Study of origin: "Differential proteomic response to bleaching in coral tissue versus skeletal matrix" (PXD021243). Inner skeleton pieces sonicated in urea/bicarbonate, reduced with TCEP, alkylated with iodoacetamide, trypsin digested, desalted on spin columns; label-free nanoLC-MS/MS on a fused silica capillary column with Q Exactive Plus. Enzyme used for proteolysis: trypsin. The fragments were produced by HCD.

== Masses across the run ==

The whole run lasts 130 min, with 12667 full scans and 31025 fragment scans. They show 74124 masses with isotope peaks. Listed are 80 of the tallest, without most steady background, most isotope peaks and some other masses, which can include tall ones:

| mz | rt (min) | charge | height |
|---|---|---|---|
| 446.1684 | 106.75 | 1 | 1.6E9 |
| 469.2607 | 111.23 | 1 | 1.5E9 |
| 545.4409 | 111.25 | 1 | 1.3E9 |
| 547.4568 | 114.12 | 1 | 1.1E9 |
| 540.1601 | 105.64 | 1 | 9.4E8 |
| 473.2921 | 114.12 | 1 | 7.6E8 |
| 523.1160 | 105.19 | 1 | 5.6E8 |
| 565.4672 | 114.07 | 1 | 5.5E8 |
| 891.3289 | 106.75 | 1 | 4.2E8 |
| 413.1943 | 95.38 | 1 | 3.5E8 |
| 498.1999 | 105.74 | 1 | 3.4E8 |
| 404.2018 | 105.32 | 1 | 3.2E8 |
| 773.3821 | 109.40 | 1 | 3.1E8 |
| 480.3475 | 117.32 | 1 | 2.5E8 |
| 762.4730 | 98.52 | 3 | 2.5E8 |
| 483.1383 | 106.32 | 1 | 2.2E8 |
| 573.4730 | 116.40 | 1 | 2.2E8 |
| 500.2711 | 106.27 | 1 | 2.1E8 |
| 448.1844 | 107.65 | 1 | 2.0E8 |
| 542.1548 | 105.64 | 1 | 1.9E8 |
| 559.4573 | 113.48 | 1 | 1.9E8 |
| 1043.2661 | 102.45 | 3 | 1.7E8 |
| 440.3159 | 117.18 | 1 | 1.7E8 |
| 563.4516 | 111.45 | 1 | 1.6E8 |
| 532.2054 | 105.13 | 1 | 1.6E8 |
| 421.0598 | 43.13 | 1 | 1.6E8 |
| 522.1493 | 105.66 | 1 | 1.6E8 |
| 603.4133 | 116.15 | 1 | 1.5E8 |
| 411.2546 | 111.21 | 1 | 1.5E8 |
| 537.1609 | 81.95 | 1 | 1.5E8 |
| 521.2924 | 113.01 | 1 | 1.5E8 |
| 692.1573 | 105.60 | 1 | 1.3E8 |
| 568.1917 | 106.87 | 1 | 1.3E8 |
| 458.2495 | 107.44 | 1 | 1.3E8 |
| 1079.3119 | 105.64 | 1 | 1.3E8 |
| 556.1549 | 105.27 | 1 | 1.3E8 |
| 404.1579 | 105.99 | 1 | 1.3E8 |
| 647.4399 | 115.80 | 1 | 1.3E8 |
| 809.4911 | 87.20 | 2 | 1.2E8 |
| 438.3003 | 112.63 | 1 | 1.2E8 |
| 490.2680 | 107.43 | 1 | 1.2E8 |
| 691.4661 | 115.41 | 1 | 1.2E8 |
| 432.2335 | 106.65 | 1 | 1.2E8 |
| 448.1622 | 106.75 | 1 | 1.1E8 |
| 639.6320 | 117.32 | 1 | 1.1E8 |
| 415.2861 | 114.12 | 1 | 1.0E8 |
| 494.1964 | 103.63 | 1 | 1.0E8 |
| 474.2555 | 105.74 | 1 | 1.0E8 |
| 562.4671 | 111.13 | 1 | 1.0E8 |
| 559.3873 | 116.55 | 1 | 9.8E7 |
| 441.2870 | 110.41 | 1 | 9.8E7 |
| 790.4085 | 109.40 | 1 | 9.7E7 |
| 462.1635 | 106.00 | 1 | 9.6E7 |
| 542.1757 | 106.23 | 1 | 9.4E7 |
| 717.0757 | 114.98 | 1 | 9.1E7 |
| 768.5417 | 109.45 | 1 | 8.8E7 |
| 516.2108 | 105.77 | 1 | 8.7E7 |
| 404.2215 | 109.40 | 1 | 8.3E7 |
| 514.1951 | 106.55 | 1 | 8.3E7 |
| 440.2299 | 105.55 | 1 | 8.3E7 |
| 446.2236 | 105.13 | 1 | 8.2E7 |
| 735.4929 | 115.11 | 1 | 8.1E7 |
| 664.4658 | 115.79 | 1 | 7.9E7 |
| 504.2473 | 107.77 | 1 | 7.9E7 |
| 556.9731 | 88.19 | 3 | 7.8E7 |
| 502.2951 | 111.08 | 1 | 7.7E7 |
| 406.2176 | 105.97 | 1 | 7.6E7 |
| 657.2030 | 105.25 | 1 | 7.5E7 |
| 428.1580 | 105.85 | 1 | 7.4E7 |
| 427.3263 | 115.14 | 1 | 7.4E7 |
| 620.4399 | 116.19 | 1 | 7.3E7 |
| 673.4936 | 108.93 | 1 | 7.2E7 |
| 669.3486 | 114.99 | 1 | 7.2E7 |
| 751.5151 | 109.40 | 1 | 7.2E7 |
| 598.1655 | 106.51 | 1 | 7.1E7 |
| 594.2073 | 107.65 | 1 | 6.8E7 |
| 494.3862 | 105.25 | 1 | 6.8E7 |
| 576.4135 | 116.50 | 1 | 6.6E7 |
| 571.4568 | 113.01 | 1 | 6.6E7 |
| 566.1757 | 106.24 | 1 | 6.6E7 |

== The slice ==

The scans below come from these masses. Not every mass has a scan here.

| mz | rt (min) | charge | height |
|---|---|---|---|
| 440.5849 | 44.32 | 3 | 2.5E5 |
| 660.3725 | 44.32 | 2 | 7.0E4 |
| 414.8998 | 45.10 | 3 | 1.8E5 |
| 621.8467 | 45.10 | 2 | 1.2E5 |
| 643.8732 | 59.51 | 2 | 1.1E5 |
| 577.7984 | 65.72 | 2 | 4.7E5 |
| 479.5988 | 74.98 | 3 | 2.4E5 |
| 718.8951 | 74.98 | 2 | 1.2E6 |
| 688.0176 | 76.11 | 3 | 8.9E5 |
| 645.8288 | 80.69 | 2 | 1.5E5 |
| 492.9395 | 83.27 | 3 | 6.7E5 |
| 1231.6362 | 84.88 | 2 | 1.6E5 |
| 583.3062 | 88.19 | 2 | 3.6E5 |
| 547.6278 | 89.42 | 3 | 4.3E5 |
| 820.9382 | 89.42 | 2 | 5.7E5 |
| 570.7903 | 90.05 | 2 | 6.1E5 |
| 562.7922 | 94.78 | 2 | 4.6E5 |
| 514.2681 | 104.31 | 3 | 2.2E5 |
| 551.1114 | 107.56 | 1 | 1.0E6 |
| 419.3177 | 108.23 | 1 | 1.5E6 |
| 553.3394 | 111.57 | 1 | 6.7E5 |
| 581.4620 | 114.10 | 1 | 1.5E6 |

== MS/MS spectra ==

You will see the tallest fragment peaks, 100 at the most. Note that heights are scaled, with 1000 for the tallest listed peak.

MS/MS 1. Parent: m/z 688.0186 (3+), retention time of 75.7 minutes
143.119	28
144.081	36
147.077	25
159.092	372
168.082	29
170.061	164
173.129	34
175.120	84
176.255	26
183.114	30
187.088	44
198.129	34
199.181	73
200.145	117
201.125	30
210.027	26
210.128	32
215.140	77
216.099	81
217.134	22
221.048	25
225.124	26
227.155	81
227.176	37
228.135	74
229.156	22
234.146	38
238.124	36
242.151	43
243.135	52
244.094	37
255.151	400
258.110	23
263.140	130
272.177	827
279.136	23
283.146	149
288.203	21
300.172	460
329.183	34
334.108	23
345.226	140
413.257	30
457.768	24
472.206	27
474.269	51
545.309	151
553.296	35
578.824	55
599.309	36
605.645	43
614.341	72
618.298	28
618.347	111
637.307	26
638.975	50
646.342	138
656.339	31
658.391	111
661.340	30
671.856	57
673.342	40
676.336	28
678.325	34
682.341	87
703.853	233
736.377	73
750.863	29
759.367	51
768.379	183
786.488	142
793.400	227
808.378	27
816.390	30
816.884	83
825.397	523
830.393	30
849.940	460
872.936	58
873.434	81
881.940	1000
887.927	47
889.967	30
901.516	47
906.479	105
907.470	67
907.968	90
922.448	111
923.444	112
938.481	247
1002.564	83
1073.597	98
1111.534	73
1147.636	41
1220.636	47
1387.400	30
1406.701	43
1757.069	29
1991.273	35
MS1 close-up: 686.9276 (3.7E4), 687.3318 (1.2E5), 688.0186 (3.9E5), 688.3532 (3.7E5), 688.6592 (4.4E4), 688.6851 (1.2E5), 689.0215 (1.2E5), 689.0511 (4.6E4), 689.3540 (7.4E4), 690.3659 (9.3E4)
Candidate: WLLNEDAMATDKLSEGIR
Posterior probability: 0.99
Fragment ions: y16²⁺ (881.940); a2 (272.177); y15²⁺ (825.397); b2 (300.172); imm. W (159.092); y17²⁺ (938.481); y13²⁺ (703.853); y14²⁺ (768.379); y3 (345.226); y12²⁺ (646.342); parent-NH3³⁺ (682.341); y1 (175.120); y15-NH3²⁺ (816.884); int. NE-CO (216.099); y16-NH3²⁺ (873.434); int. LN (228.135); int. LL-CO (199.181); y16-H2O²⁺ (872.936); y4 (474.269); y14-H2O²⁺ (759.367); b16²⁺ (887.927); y11 (1220.636); y13 (1406.701); int. NE (244.094); int. LL (227.176); int. LS-CO (173.129); y6-NH3²⁺ (329.183); b5 (656.339); b3 (413.257); int. LS (201.125); int. LS-H2O (183.114); y15-H2O²⁺ (816.390); int. LNED (472.206); y2 (288.203)

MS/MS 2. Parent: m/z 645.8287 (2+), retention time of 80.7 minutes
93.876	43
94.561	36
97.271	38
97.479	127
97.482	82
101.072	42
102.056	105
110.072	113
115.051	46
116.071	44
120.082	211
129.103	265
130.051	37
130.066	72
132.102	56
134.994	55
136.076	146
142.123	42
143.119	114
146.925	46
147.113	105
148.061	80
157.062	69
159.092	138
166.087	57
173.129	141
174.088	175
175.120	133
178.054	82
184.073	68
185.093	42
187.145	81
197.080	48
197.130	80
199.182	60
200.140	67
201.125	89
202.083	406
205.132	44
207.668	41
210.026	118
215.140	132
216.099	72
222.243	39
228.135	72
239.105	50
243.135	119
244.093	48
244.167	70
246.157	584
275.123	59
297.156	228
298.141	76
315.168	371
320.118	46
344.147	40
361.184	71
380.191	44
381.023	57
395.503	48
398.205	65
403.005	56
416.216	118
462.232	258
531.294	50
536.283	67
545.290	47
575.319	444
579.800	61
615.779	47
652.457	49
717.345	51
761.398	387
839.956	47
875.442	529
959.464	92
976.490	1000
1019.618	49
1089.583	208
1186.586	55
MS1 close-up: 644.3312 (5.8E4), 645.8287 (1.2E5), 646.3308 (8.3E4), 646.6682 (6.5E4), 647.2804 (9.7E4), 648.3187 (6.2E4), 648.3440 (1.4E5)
Candidate: NSLTNWLTDAR
Posterior probability: 0.99
Fragment ions: y8 (976.490); y2 (246.157); y7 (875.442); y5 (575.319); b2 (202.083); y6 (761.398); b3 (315.168); y4 (462.232); b3-H2O (297.156); y9 (1089.583); a2 (174.088); int. SL-CO (173.129); imm. W (159.092); y1 (175.120); int. LT (215.140); b4 (416.216); y8-NH3 (959.464); int. SL (201.125); int. LT-CO (187.145); int. LT-H2O (197.130); b3-NH3 (298.141); int. TN (216.099); y3 (361.184); b2-H2O (184.073); y9-H2O²⁺ (536.283); b4-H2O (398.205); y10-H2O²⁺ (579.800); y9²⁺ (545.290)

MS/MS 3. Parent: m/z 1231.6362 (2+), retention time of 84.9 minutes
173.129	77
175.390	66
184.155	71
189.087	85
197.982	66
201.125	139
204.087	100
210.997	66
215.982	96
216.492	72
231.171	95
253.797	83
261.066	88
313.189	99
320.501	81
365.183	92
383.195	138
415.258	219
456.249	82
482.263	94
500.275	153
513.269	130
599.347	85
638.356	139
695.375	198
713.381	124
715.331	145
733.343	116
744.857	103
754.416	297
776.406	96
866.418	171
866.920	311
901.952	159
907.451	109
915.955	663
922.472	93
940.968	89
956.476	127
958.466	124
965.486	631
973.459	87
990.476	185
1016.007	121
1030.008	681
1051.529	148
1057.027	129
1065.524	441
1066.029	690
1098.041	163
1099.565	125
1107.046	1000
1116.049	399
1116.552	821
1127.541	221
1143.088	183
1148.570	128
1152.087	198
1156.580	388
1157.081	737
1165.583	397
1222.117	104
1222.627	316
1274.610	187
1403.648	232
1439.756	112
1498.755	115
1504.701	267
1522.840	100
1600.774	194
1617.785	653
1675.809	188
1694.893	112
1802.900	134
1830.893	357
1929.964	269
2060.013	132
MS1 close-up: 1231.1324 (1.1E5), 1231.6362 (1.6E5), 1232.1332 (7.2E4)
Candidate: unknown

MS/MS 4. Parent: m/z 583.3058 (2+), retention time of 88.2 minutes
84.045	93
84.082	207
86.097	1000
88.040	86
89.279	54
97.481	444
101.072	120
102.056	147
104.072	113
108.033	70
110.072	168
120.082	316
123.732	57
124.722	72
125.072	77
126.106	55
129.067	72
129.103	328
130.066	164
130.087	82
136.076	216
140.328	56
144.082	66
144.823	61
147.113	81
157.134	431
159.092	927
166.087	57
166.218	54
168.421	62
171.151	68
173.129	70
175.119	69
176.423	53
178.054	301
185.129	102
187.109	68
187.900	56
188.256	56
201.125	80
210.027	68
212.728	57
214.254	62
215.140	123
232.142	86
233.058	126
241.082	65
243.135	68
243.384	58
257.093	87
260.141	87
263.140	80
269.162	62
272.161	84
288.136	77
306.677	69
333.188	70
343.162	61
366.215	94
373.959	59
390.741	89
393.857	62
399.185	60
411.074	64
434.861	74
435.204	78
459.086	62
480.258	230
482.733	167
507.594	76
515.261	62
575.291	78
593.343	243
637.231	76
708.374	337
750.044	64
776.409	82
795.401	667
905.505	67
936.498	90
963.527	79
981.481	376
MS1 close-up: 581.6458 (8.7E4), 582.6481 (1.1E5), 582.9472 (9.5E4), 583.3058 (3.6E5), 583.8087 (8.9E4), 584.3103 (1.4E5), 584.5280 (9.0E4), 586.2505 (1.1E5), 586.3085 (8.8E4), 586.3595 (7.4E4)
Candidate: ALWSDIFTGR
Posterior probability: 0.99
Fragment ions: imm. L/I (86.097); imm. W (159.092); y7 (795.401); a2 (157.134); y8 (981.481); y6 (708.374); imm. F (120.082); y5 (593.343); y4 (480.258); y8-NH3²⁺ (482.733); b2 (185.129); y2 (232.142); imm. D (88.040); y3 (333.188); y1 (175.119)

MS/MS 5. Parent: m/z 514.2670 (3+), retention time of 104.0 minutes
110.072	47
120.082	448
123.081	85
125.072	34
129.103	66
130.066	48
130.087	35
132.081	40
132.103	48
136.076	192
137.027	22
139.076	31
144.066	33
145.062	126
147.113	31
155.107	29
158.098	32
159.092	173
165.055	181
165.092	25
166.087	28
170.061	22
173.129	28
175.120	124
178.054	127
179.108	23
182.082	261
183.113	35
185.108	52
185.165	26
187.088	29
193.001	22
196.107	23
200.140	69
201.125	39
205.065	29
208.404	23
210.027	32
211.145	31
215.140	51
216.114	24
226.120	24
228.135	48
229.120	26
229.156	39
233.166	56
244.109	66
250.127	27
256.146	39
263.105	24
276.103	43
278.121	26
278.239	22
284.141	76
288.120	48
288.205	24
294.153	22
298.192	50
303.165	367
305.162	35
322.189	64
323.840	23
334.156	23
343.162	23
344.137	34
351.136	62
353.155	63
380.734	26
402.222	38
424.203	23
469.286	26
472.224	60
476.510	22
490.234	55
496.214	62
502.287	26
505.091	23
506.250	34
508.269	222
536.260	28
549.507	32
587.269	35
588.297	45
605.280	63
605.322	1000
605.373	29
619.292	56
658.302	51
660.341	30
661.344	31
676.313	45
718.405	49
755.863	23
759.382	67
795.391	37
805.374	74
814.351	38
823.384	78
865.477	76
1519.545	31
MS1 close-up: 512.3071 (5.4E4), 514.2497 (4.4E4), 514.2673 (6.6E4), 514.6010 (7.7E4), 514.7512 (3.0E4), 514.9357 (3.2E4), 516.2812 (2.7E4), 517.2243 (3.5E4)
Candidate: WTIM(ox)GAFLPWFR
Posterior probability: 0.99
Fragment ions: y4 (605.322); imm. F (120.082); y4²⁺ (303.165); y3 (508.269); imm. W (159.092); y1 (175.120); b7 (823.384); y6 (865.477); int. PW (284.141); b7-H2O (805.374); b7-CH4SO (759.382); y2 (322.189); b5 (605.280); int. TI (215.140); b6-H2O (658.302); y5 (718.405); y4-NH3 (588.297); b6 (676.313); int. M(ox)GA (276.103); int. PW-CO (256.146); a7 (795.391); y2-NH3 (305.162); b5-H2O (587.269); int. LP (211.145); int. M(ox)G (205.065); int. WF (334.156)

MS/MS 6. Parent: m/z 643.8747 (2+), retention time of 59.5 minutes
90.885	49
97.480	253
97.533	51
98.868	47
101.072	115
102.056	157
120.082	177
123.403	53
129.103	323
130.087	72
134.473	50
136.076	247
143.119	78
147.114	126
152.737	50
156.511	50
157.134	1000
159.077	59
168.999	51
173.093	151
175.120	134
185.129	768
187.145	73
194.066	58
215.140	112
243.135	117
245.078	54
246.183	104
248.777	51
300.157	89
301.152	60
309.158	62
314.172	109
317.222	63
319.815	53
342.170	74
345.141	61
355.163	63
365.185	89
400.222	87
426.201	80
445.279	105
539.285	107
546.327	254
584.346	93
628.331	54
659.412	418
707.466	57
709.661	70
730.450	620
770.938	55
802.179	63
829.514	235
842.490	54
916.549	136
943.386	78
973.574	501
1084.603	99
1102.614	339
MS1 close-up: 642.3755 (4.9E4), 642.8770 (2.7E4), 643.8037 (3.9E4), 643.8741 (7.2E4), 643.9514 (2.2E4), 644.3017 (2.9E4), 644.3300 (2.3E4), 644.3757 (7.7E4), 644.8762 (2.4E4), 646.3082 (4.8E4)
Candidate: ALEGSVAITGAAVK
Posterior probability: 0.99
Fragment ions: a2 (157.134); b2 (185.129); y8 (730.450); y11 (973.574); y7 (659.412); y12 (1102.614); y1-H2O (129.103); y6 (546.327); y9 (829.514); imm. E (102.056); y10 (916.549); y1 (147.114); int. LE (243.135); int. IT (215.140); b3 (314.172); b6-H2O (539.285); y5 (445.279); y2 (246.183); y12-H2O (1084.603); int. LEG (300.157); int. IT-CO (187.145); y1-NH3 (130.087); y3 (317.222); int. TGAA (301.152); int. TG (159.077); b7 (628.331)

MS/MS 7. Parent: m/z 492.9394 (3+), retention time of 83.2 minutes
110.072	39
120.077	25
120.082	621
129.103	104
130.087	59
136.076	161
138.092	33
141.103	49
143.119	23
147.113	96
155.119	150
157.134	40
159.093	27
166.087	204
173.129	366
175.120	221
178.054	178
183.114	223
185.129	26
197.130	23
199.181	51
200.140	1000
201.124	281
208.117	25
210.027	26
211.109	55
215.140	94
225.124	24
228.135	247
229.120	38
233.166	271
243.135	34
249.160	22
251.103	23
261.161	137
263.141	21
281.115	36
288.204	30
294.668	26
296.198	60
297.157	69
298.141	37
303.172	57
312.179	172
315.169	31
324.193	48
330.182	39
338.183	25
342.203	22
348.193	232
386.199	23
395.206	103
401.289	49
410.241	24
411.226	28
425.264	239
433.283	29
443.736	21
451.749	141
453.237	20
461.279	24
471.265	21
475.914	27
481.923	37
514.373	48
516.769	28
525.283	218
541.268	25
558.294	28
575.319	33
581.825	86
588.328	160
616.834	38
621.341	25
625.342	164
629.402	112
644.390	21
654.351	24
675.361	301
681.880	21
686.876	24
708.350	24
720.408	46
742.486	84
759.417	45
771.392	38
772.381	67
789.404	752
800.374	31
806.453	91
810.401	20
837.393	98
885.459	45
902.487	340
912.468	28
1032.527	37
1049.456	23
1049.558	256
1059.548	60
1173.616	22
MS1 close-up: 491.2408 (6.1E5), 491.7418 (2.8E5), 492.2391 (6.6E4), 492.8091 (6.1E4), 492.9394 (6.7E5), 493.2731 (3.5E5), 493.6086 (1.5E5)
Candidate: NLSLFINSYLHR
Posterior probability: 0.99
Fragment ions: a2 (200.140); y6 (789.404); imm. F (120.082); int. LS-CO (173.129); y7 (902.487); y5 (675.361); int. LS (201.124); int. LF-CO (233.166); y8 (1049.558); b2 (228.135); y3 (425.264); int. SLF (348.193); int. LS-H2O (183.114); y1 (175.120); y8²⁺ (525.283); y2 (312.179); y10²⁺ (625.342); imm. Y (136.076); y4 (588.328); y7²⁺ (451.749); int. LF (261.161); y6²⁺ (395.206); y9²⁺ (581.825); b3-H2O (297.157); y6-NH3 (772.381); b2-NH3 (211.109); y7-NH3 (885.459); int. SLF-H2O (330.182); imm. H (110.072); y6-H2O (771.392); y10-NH3²⁺ (616.834); y8-NH3 (1032.527); b3-NH3 (298.141); b5 (575.319); b3 (315.169); b5-NH3 (558.294); y8-NH3²⁺ (516.769); b4-NH3 (411.226); y4²⁺ (294.668); y5²⁺ (338.183); int. LSLF (461.279); b4-H2O (410.241); int. SY (251.103); y6-H2O²⁺ (386.199); y11²⁺ (681.880)

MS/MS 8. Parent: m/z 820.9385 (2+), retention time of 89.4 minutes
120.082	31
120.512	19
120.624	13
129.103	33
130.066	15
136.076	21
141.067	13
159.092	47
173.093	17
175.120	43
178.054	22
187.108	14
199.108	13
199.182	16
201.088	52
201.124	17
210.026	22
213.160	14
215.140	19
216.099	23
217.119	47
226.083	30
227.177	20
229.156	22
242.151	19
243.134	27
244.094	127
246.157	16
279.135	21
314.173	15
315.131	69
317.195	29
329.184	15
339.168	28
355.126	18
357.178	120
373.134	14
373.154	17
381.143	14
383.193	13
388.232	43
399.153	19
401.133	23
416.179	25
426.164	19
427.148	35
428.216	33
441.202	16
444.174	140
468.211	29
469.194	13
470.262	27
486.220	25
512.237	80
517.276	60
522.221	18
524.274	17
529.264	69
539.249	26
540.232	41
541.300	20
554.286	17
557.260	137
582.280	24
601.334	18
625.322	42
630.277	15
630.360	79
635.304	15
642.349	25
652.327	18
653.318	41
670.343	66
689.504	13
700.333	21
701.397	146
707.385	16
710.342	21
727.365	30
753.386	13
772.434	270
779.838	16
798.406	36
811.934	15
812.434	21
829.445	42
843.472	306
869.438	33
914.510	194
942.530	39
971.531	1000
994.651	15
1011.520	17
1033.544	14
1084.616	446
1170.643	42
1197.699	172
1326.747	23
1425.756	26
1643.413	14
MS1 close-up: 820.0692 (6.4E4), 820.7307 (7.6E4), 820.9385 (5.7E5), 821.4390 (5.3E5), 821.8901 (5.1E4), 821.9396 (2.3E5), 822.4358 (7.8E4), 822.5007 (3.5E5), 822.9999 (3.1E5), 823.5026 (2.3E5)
Candidate: AENELLGAAAAIEAAAR
Posterior probability: 0.99
Fragment ions: y11 (971.531); y12 (1084.616); y9 (843.472); y8 (772.434); y10 (914.510); y13 (1197.699); y7 (701.397); b4 (444.174); b5 (557.260); int. EN (244.094); int. NEL (357.178); y6 (630.360); b3 (315.131); a5 (529.264); b6 (670.343); y5 (517.276); b2 (201.088); y4 (388.232); y1 (175.120); b6-NH3 (653.318); b5-NH3 (540.232); b8 (798.406); b4-NH3 (427.148); b9 (869.438); b7 (727.365); int. EN-H2O (226.083); y3 (317.195); int. NEL-H2O (339.168); int. NELL (470.262); int. EL (243.134); b5-H2O (539.249); a6 (642.349); a4 (416.179); int. ENEL (486.220); y14 (1326.747); int. EN-CO (216.099); parent-H2O²⁺ M+1 (812.434); b7-NH3 (710.342); int. LL (227.177); int. LGA (242.151); b4-H2O (426.164); int. EL-CO (215.140); int. ENE-H2O (355.126); b6-H2O (652.327); a2 (173.093); b11 (1011.520); int. LL-CO (199.182); y2 (246.157); parent-H2O²⁺ (811.934); int. AIE (314.173); int. ENE (373.134)

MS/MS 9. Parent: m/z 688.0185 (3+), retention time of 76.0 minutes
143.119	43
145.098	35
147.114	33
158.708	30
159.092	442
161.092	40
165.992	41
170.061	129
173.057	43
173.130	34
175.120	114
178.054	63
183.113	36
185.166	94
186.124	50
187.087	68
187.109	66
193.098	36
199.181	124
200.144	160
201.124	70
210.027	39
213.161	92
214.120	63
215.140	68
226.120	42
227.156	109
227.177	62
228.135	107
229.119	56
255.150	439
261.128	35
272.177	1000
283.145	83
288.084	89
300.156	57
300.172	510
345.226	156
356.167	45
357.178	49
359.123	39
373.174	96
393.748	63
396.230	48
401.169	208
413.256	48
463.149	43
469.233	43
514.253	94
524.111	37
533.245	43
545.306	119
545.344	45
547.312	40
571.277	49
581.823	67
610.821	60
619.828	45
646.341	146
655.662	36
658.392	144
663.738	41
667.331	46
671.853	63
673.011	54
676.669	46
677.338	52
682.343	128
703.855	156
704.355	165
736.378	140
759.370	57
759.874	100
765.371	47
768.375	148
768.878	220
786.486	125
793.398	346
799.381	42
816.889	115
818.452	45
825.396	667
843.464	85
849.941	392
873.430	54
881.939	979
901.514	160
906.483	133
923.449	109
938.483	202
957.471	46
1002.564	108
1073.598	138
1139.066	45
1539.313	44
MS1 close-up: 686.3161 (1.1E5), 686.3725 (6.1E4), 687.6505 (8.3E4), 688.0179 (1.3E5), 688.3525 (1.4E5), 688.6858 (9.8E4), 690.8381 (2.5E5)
Same precursor as scan 1 and at about the same time. Recurring here: scan 1's y1, y3, y12²⁺, y13²⁺, y14²⁺, y15²⁺, y16²⁺ and y17²⁺.
Candidate: WLLNEDAMATDKLSEGIR
Posterior probability: 0.99
Fragment ions: a2 (272.177); y16²⁺ (881.939); y15²⁺ (825.396); b2 (300.172); imm. W (159.092); y14²⁺ M+1 (768.878); y17²⁺ (938.483); y13²⁺ M+1 (704.355); y13²⁺ (703.855); y3 (345.226); y14²⁺ (768.375); y12²⁺ (646.341); parent-NH3³⁺ (682.343); int. LL-CO (199.181); y10²⁺ (545.306); y15-NH3²⁺ (816.889); y1 (175.120); int. LN (228.135); y14-H2O²⁺ M+1 (759.874); int. LS (201.124); int. LL (227.177); y11²⁺ (610.821); y14-H2O²⁺ (759.370); int. EGI (300.156); y16-NH3²⁺ (873.430); int. LNE (357.178); b3 (413.256); int. NED (359.123); int. LS-H2O (183.113); int. LS-CO (173.130)

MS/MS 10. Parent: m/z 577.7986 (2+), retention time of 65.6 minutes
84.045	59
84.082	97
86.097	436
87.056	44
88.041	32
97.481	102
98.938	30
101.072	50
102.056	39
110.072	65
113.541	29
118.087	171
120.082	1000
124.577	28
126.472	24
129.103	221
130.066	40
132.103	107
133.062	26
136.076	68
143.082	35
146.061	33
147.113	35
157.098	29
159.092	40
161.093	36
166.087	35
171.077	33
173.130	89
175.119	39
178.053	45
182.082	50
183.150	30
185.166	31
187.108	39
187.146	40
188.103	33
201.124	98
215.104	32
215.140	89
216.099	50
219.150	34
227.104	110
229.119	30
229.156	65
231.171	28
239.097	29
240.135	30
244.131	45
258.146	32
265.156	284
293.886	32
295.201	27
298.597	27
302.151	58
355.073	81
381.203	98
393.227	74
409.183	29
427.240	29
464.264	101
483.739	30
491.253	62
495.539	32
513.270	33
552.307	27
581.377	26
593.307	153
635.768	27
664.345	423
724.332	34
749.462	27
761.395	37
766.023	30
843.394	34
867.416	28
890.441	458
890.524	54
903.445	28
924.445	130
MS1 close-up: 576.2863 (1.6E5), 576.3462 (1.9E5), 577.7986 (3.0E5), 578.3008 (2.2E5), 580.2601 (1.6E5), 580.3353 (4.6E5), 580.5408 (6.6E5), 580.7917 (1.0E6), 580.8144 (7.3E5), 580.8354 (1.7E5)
Candidate: AAIHAEAPEFV
Posterior probability: 0.99
Fragment ions: imm. F (120.082); b9 (890.441); imm. L/I (86.097); b7 (664.345); y2 (265.156); y1 (118.087); b6 (593.307); int. PE (227.104); b5 (464.264); b8²⁺ (381.203); b4 (393.227); imm. H (110.072); y4 (491.253); imm. E-H2O (84.045); imm. E (102.056); b8 (761.395); b2 (143.082); int. HAEA (409.183)

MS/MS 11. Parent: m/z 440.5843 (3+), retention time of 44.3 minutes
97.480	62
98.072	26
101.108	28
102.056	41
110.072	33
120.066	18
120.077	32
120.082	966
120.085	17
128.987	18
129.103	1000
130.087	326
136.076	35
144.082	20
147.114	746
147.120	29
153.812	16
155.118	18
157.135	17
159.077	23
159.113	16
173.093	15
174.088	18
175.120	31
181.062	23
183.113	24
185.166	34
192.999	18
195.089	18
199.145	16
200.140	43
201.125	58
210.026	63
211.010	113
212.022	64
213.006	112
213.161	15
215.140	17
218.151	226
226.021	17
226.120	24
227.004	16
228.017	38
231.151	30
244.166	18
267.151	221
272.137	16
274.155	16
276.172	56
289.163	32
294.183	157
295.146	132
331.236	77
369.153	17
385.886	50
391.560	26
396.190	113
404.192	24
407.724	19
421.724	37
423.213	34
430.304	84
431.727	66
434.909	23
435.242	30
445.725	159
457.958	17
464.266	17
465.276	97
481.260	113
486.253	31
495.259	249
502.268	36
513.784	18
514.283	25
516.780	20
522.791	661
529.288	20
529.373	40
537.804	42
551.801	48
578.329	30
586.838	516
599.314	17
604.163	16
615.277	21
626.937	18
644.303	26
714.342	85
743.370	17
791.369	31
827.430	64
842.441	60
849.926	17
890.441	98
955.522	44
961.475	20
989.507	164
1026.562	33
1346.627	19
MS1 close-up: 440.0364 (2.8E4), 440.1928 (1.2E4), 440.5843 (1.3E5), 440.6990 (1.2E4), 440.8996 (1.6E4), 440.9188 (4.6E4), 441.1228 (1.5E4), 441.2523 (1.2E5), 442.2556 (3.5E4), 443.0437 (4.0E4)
Candidate: FKDRDDIVIAK
Posterior probability: 0.99
Fragment ions: y1-H2O (129.103); imm. F (120.082); y1 (147.114); y9²⁺ (522.791); y10²⁺ (586.838); y1-NH3 (130.087); b8²⁺ (495.259); y2 (218.151); b8 (989.507); b7²⁺ (445.725); b7 (890.441); y8²⁺ (465.276); y4 (430.304); y3 (331.236); y2-NH3 (201.125); b2 (276.172); b9²⁺ (551.801); y2-H2O (200.140); int. IV-CO (185.166); y9-H2O (1026.562); b8-H2O²⁺ (486.253); y10-NH3²⁺ (578.329); parent-NH3³⁺ M+1 (435.242); imm. K (101.108); y10³⁺ (391.560); parent-NH3³⁺ (434.909); b4-H2O (529.288); y9-H2O²⁺ (513.784); int. DR (272.137); b4²⁺ (274.155); int. IV (213.161)

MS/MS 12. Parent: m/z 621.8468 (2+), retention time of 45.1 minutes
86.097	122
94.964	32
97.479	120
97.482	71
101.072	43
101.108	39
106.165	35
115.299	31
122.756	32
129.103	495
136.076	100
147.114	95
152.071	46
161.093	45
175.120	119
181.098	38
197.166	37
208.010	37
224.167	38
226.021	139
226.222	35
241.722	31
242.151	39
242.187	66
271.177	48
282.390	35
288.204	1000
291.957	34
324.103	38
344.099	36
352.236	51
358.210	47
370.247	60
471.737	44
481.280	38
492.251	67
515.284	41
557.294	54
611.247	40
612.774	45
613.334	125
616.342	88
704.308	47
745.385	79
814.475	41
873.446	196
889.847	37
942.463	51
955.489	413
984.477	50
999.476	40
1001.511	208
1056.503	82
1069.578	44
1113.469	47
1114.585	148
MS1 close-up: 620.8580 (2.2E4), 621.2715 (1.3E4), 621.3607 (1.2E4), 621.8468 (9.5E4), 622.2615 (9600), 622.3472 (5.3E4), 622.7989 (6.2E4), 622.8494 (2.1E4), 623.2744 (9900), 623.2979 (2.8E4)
Candidate: KIQQENVDLR
Posterior probability: 0.99
Fragment ions: y2 (288.204); b8 (955.489); y8 (1001.511); y7 (873.446); y9 (1114.585); parent-NH3²⁺ (613.334); imm. L/I (86.097); y1 (175.120); y5 (616.342); y6 (745.385); y8-H2O²⁺ (492.251); b2 (242.187); b3 (370.247); b3-H2O (352.236); y8-NH3 (984.477); y2-NH3 (271.177); imm. Q (101.072); a1 (101.108); int. IQ (242.151); b4-NH3 (481.280)

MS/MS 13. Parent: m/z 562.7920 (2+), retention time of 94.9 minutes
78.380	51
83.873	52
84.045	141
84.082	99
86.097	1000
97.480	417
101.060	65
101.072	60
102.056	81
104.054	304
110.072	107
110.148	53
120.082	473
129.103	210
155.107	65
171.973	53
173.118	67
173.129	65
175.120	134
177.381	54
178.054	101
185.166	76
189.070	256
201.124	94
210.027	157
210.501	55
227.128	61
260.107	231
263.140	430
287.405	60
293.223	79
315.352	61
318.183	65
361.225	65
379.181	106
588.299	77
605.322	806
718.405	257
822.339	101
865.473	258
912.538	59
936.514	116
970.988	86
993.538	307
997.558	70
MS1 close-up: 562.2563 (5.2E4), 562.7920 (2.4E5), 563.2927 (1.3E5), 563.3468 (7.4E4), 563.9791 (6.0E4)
Compared with scan 5, the neutral mass is about 416.21 Da lighter. Recurring here: scan 5's y1, y4, y5 and y6. Moved by the same mass: that scan's b5 to 189.070 (b2 here), b6 to 260.107 (b3 here).
Candidate: MGAFLPWFR
Posterior probability: 0.99
Fragment ions: imm. L/I (86.097); y4 (605.322); imm. F (120.082); y8 (993.538); imm. M (104.054); y6 (865.473); y5 (718.405); b2 (189.070); b3 (260.107); y1 (175.120); y7 (936.514); y4-NH3 (588.299)

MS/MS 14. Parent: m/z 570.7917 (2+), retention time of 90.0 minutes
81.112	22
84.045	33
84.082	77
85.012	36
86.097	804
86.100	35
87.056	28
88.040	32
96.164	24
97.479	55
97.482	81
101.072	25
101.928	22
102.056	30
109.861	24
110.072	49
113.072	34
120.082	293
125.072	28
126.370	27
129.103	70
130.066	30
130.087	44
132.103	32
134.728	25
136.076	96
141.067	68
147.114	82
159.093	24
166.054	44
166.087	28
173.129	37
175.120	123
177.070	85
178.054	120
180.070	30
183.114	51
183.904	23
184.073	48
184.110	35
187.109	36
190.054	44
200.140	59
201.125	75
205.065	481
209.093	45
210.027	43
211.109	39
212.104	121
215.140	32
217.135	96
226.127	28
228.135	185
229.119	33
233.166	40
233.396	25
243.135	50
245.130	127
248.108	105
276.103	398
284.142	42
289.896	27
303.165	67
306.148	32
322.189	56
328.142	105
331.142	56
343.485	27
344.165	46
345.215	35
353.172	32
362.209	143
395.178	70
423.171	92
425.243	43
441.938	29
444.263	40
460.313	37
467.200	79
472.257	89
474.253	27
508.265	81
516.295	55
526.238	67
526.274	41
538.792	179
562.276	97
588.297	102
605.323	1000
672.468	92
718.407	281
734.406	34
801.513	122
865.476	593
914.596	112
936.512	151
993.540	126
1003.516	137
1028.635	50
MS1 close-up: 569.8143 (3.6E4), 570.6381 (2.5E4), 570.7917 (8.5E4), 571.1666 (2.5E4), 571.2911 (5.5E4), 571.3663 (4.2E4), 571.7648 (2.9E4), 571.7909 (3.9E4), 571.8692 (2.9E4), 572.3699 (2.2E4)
Against scan 13, the neutral mass is about 16.00 Da heavier. Shared peaks include scan 13's y1, y4, y5, y6, y7 and y8. Moved by the same mass: that scan's b2 to 205.065, b3 to 276.103.
Candidate: M(ox)GAFLPWFR
Posterior probability: 0.99
Fragment ions: y4 (605.323); imm. L/I (86.097); y6 (865.476); b2 (205.065); b3 (276.103); imm. F (120.082); y5 (718.407); parent-CH4SO²⁺ (538.792); y7 (936.512); y8 (993.540); y1 (175.120); b3-CH4SO (212.104); a3 (248.108); y4-NH3 (588.297); parent-NH3²⁺ (562.276); b4 (423.171); b5-CH4SO (472.257); a2 (177.070); y3 (508.265); a4 (395.178); b2-CH4SO (141.067); y4²⁺ (303.165); y2 (322.189); int. PW (284.142); imm. W (159.093)

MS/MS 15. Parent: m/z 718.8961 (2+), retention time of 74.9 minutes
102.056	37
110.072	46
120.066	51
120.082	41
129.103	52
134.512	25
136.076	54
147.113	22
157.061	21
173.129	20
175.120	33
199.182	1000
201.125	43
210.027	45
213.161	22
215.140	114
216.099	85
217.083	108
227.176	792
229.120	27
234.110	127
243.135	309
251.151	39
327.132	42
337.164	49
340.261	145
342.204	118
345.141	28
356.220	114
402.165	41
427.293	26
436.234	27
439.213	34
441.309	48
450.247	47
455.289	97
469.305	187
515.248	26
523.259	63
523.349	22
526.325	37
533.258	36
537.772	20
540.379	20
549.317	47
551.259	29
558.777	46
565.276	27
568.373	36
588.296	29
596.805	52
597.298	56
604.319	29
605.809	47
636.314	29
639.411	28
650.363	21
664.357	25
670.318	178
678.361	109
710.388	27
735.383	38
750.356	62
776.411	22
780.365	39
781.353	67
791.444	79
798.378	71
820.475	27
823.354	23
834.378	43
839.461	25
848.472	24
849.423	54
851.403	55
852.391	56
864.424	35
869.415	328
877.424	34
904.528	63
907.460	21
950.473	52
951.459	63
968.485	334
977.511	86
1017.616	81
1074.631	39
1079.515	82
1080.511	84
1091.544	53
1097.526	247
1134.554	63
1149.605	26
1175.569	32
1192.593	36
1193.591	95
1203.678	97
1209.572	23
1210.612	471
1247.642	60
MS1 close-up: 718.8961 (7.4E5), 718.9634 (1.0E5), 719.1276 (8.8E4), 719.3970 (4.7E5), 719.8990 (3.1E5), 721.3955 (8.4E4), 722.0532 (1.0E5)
Candidate: LILEVAQHLGENT
Posterior probability: 0.99
Fragment ions: a2 (199.182); b2 (227.176); y11 (1210.612); y9 (968.485); y8 (869.415); int. LE (243.135); y10 (1097.526); b4 (469.305); y6 (670.318); b3 (340.261); y2 (234.110); int. LEV (342.204); int. LE-CO (215.140); int. ILE (356.220); y2-NH3 (217.083); b11 (1203.678); int. ILEV (455.289); y11-NH3 (1193.591); y2-H2O (216.099); y10-H2O M+1 (1080.511); y10-H2O (1079.515); b9 (1017.616); y7 (798.378); y7-NH3 (781.353); b8 (904.528); y9-NH3 (951.459); y8-NH3 (852.391); y11-NH3²⁺ (597.298); y8-H2O (851.403); y9-H2O (950.473); y11-H2O²⁺ (596.805); y1 (120.066); int. AQH (337.164); a4 (441.309); int. AQHL (450.247); y11²⁺ (605.809); imm. H (110.072); int. EV-CO (201.125); y4-H2O (402.165); y7-H2O (780.365); int. HL (251.151); b10 (1074.631); y1-H2O (102.056); y11-H2O (1192.593); y5 (533.258); b5 (568.373); y3-H2O (345.141); b6 (639.411); parent-NH3²⁺ (710.388); int. EV (229.120); int. VAQH (436.234); y5-H2O (515.248); b12-H2O²⁺ (650.363); a5 (540.379)

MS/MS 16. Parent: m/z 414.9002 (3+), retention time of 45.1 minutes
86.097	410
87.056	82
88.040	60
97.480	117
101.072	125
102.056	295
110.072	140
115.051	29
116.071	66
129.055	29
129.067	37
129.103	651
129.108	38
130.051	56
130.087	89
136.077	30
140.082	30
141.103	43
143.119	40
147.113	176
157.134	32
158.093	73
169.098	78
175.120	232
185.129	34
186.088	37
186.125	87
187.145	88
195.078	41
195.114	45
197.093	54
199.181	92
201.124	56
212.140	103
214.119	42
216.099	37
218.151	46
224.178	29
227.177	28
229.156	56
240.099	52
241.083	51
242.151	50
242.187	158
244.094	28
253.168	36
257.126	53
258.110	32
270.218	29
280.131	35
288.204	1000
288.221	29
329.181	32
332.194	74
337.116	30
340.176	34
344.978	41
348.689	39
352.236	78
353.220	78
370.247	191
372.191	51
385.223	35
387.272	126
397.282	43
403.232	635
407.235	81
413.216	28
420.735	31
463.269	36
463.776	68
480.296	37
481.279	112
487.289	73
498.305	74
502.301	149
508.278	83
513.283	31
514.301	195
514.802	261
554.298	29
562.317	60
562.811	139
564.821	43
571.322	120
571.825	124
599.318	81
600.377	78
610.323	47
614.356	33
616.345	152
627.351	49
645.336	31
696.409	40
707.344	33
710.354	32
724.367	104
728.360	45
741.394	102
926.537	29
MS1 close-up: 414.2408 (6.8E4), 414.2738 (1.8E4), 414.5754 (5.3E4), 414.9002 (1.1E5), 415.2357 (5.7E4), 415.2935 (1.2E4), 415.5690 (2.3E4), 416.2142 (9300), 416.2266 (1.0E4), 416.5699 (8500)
The same neutral mass as scan 12, in a different charge state and at about the same time. Shared peaks include that scan's b2, b3, y1, y2 and y5.
Candidate: KIQQENVDLR
Posterior probability: 0.99
Fragment ions: y2 (288.204); y3 (403.232); imm. L/I (86.097); imm. E (102.056); y1 (175.120); b3 (370.247); b2 (242.187); y5 (616.345); y4 (502.301); imm. Q (101.072); b4-NH3 (481.279); b6-NH3 (724.367); b6 (741.394); int. NV-CO (186.125); imm. N (87.056); y5-NH3 (599.318); b3-NH3 (353.220); b3-H2O (352.236); b4 (498.305); y1-NH3 (158.093); imm. D (88.040); int. QQ (257.126); int. QE-H2O (240.099); int. IQ (242.151); b5 (627.351); b5-NH3 (610.323); y6-NH3 (728.360); int. NV (214.119); b4-H2O (480.296); int. EN-CO (216.099); y3-H2O (385.223); int. QE (258.110); b7²⁺ (420.735); b2-H2O (224.178); int. EN (244.094)

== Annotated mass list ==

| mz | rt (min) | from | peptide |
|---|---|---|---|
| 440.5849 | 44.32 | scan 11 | FKDRDDIVIAK |
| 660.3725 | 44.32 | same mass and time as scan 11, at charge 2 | FKDRDDIVIAK |
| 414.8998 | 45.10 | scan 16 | KIQQENVDLR |
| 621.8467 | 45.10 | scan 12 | KIQQENVDLR |
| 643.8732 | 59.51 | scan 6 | ALEGSVAITGAAVK |
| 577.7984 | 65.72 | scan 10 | AAIHAEAPEFV |
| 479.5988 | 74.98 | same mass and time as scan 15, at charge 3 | LILEVAQHLGENT |
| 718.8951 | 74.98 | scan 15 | LILEVAQHLGENT |
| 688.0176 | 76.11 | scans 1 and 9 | WLLNEDAMATDKLSEGIR |
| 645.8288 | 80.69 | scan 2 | NSLTNWLTDAR |
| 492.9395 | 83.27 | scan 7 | NLSLFINSYLHR |
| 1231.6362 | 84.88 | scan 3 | unknown |
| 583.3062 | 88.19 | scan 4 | ALWSDIFTGR |
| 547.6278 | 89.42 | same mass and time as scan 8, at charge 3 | AENELLGAAAAIEAAAR |
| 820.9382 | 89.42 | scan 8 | AENELLGAAAAIEAAAR |
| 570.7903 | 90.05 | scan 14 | M(ox)GAFLPWFR |
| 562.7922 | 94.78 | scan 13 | MGAFLPWFR |
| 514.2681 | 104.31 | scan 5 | WTIM(ox)GAFLPWFR |
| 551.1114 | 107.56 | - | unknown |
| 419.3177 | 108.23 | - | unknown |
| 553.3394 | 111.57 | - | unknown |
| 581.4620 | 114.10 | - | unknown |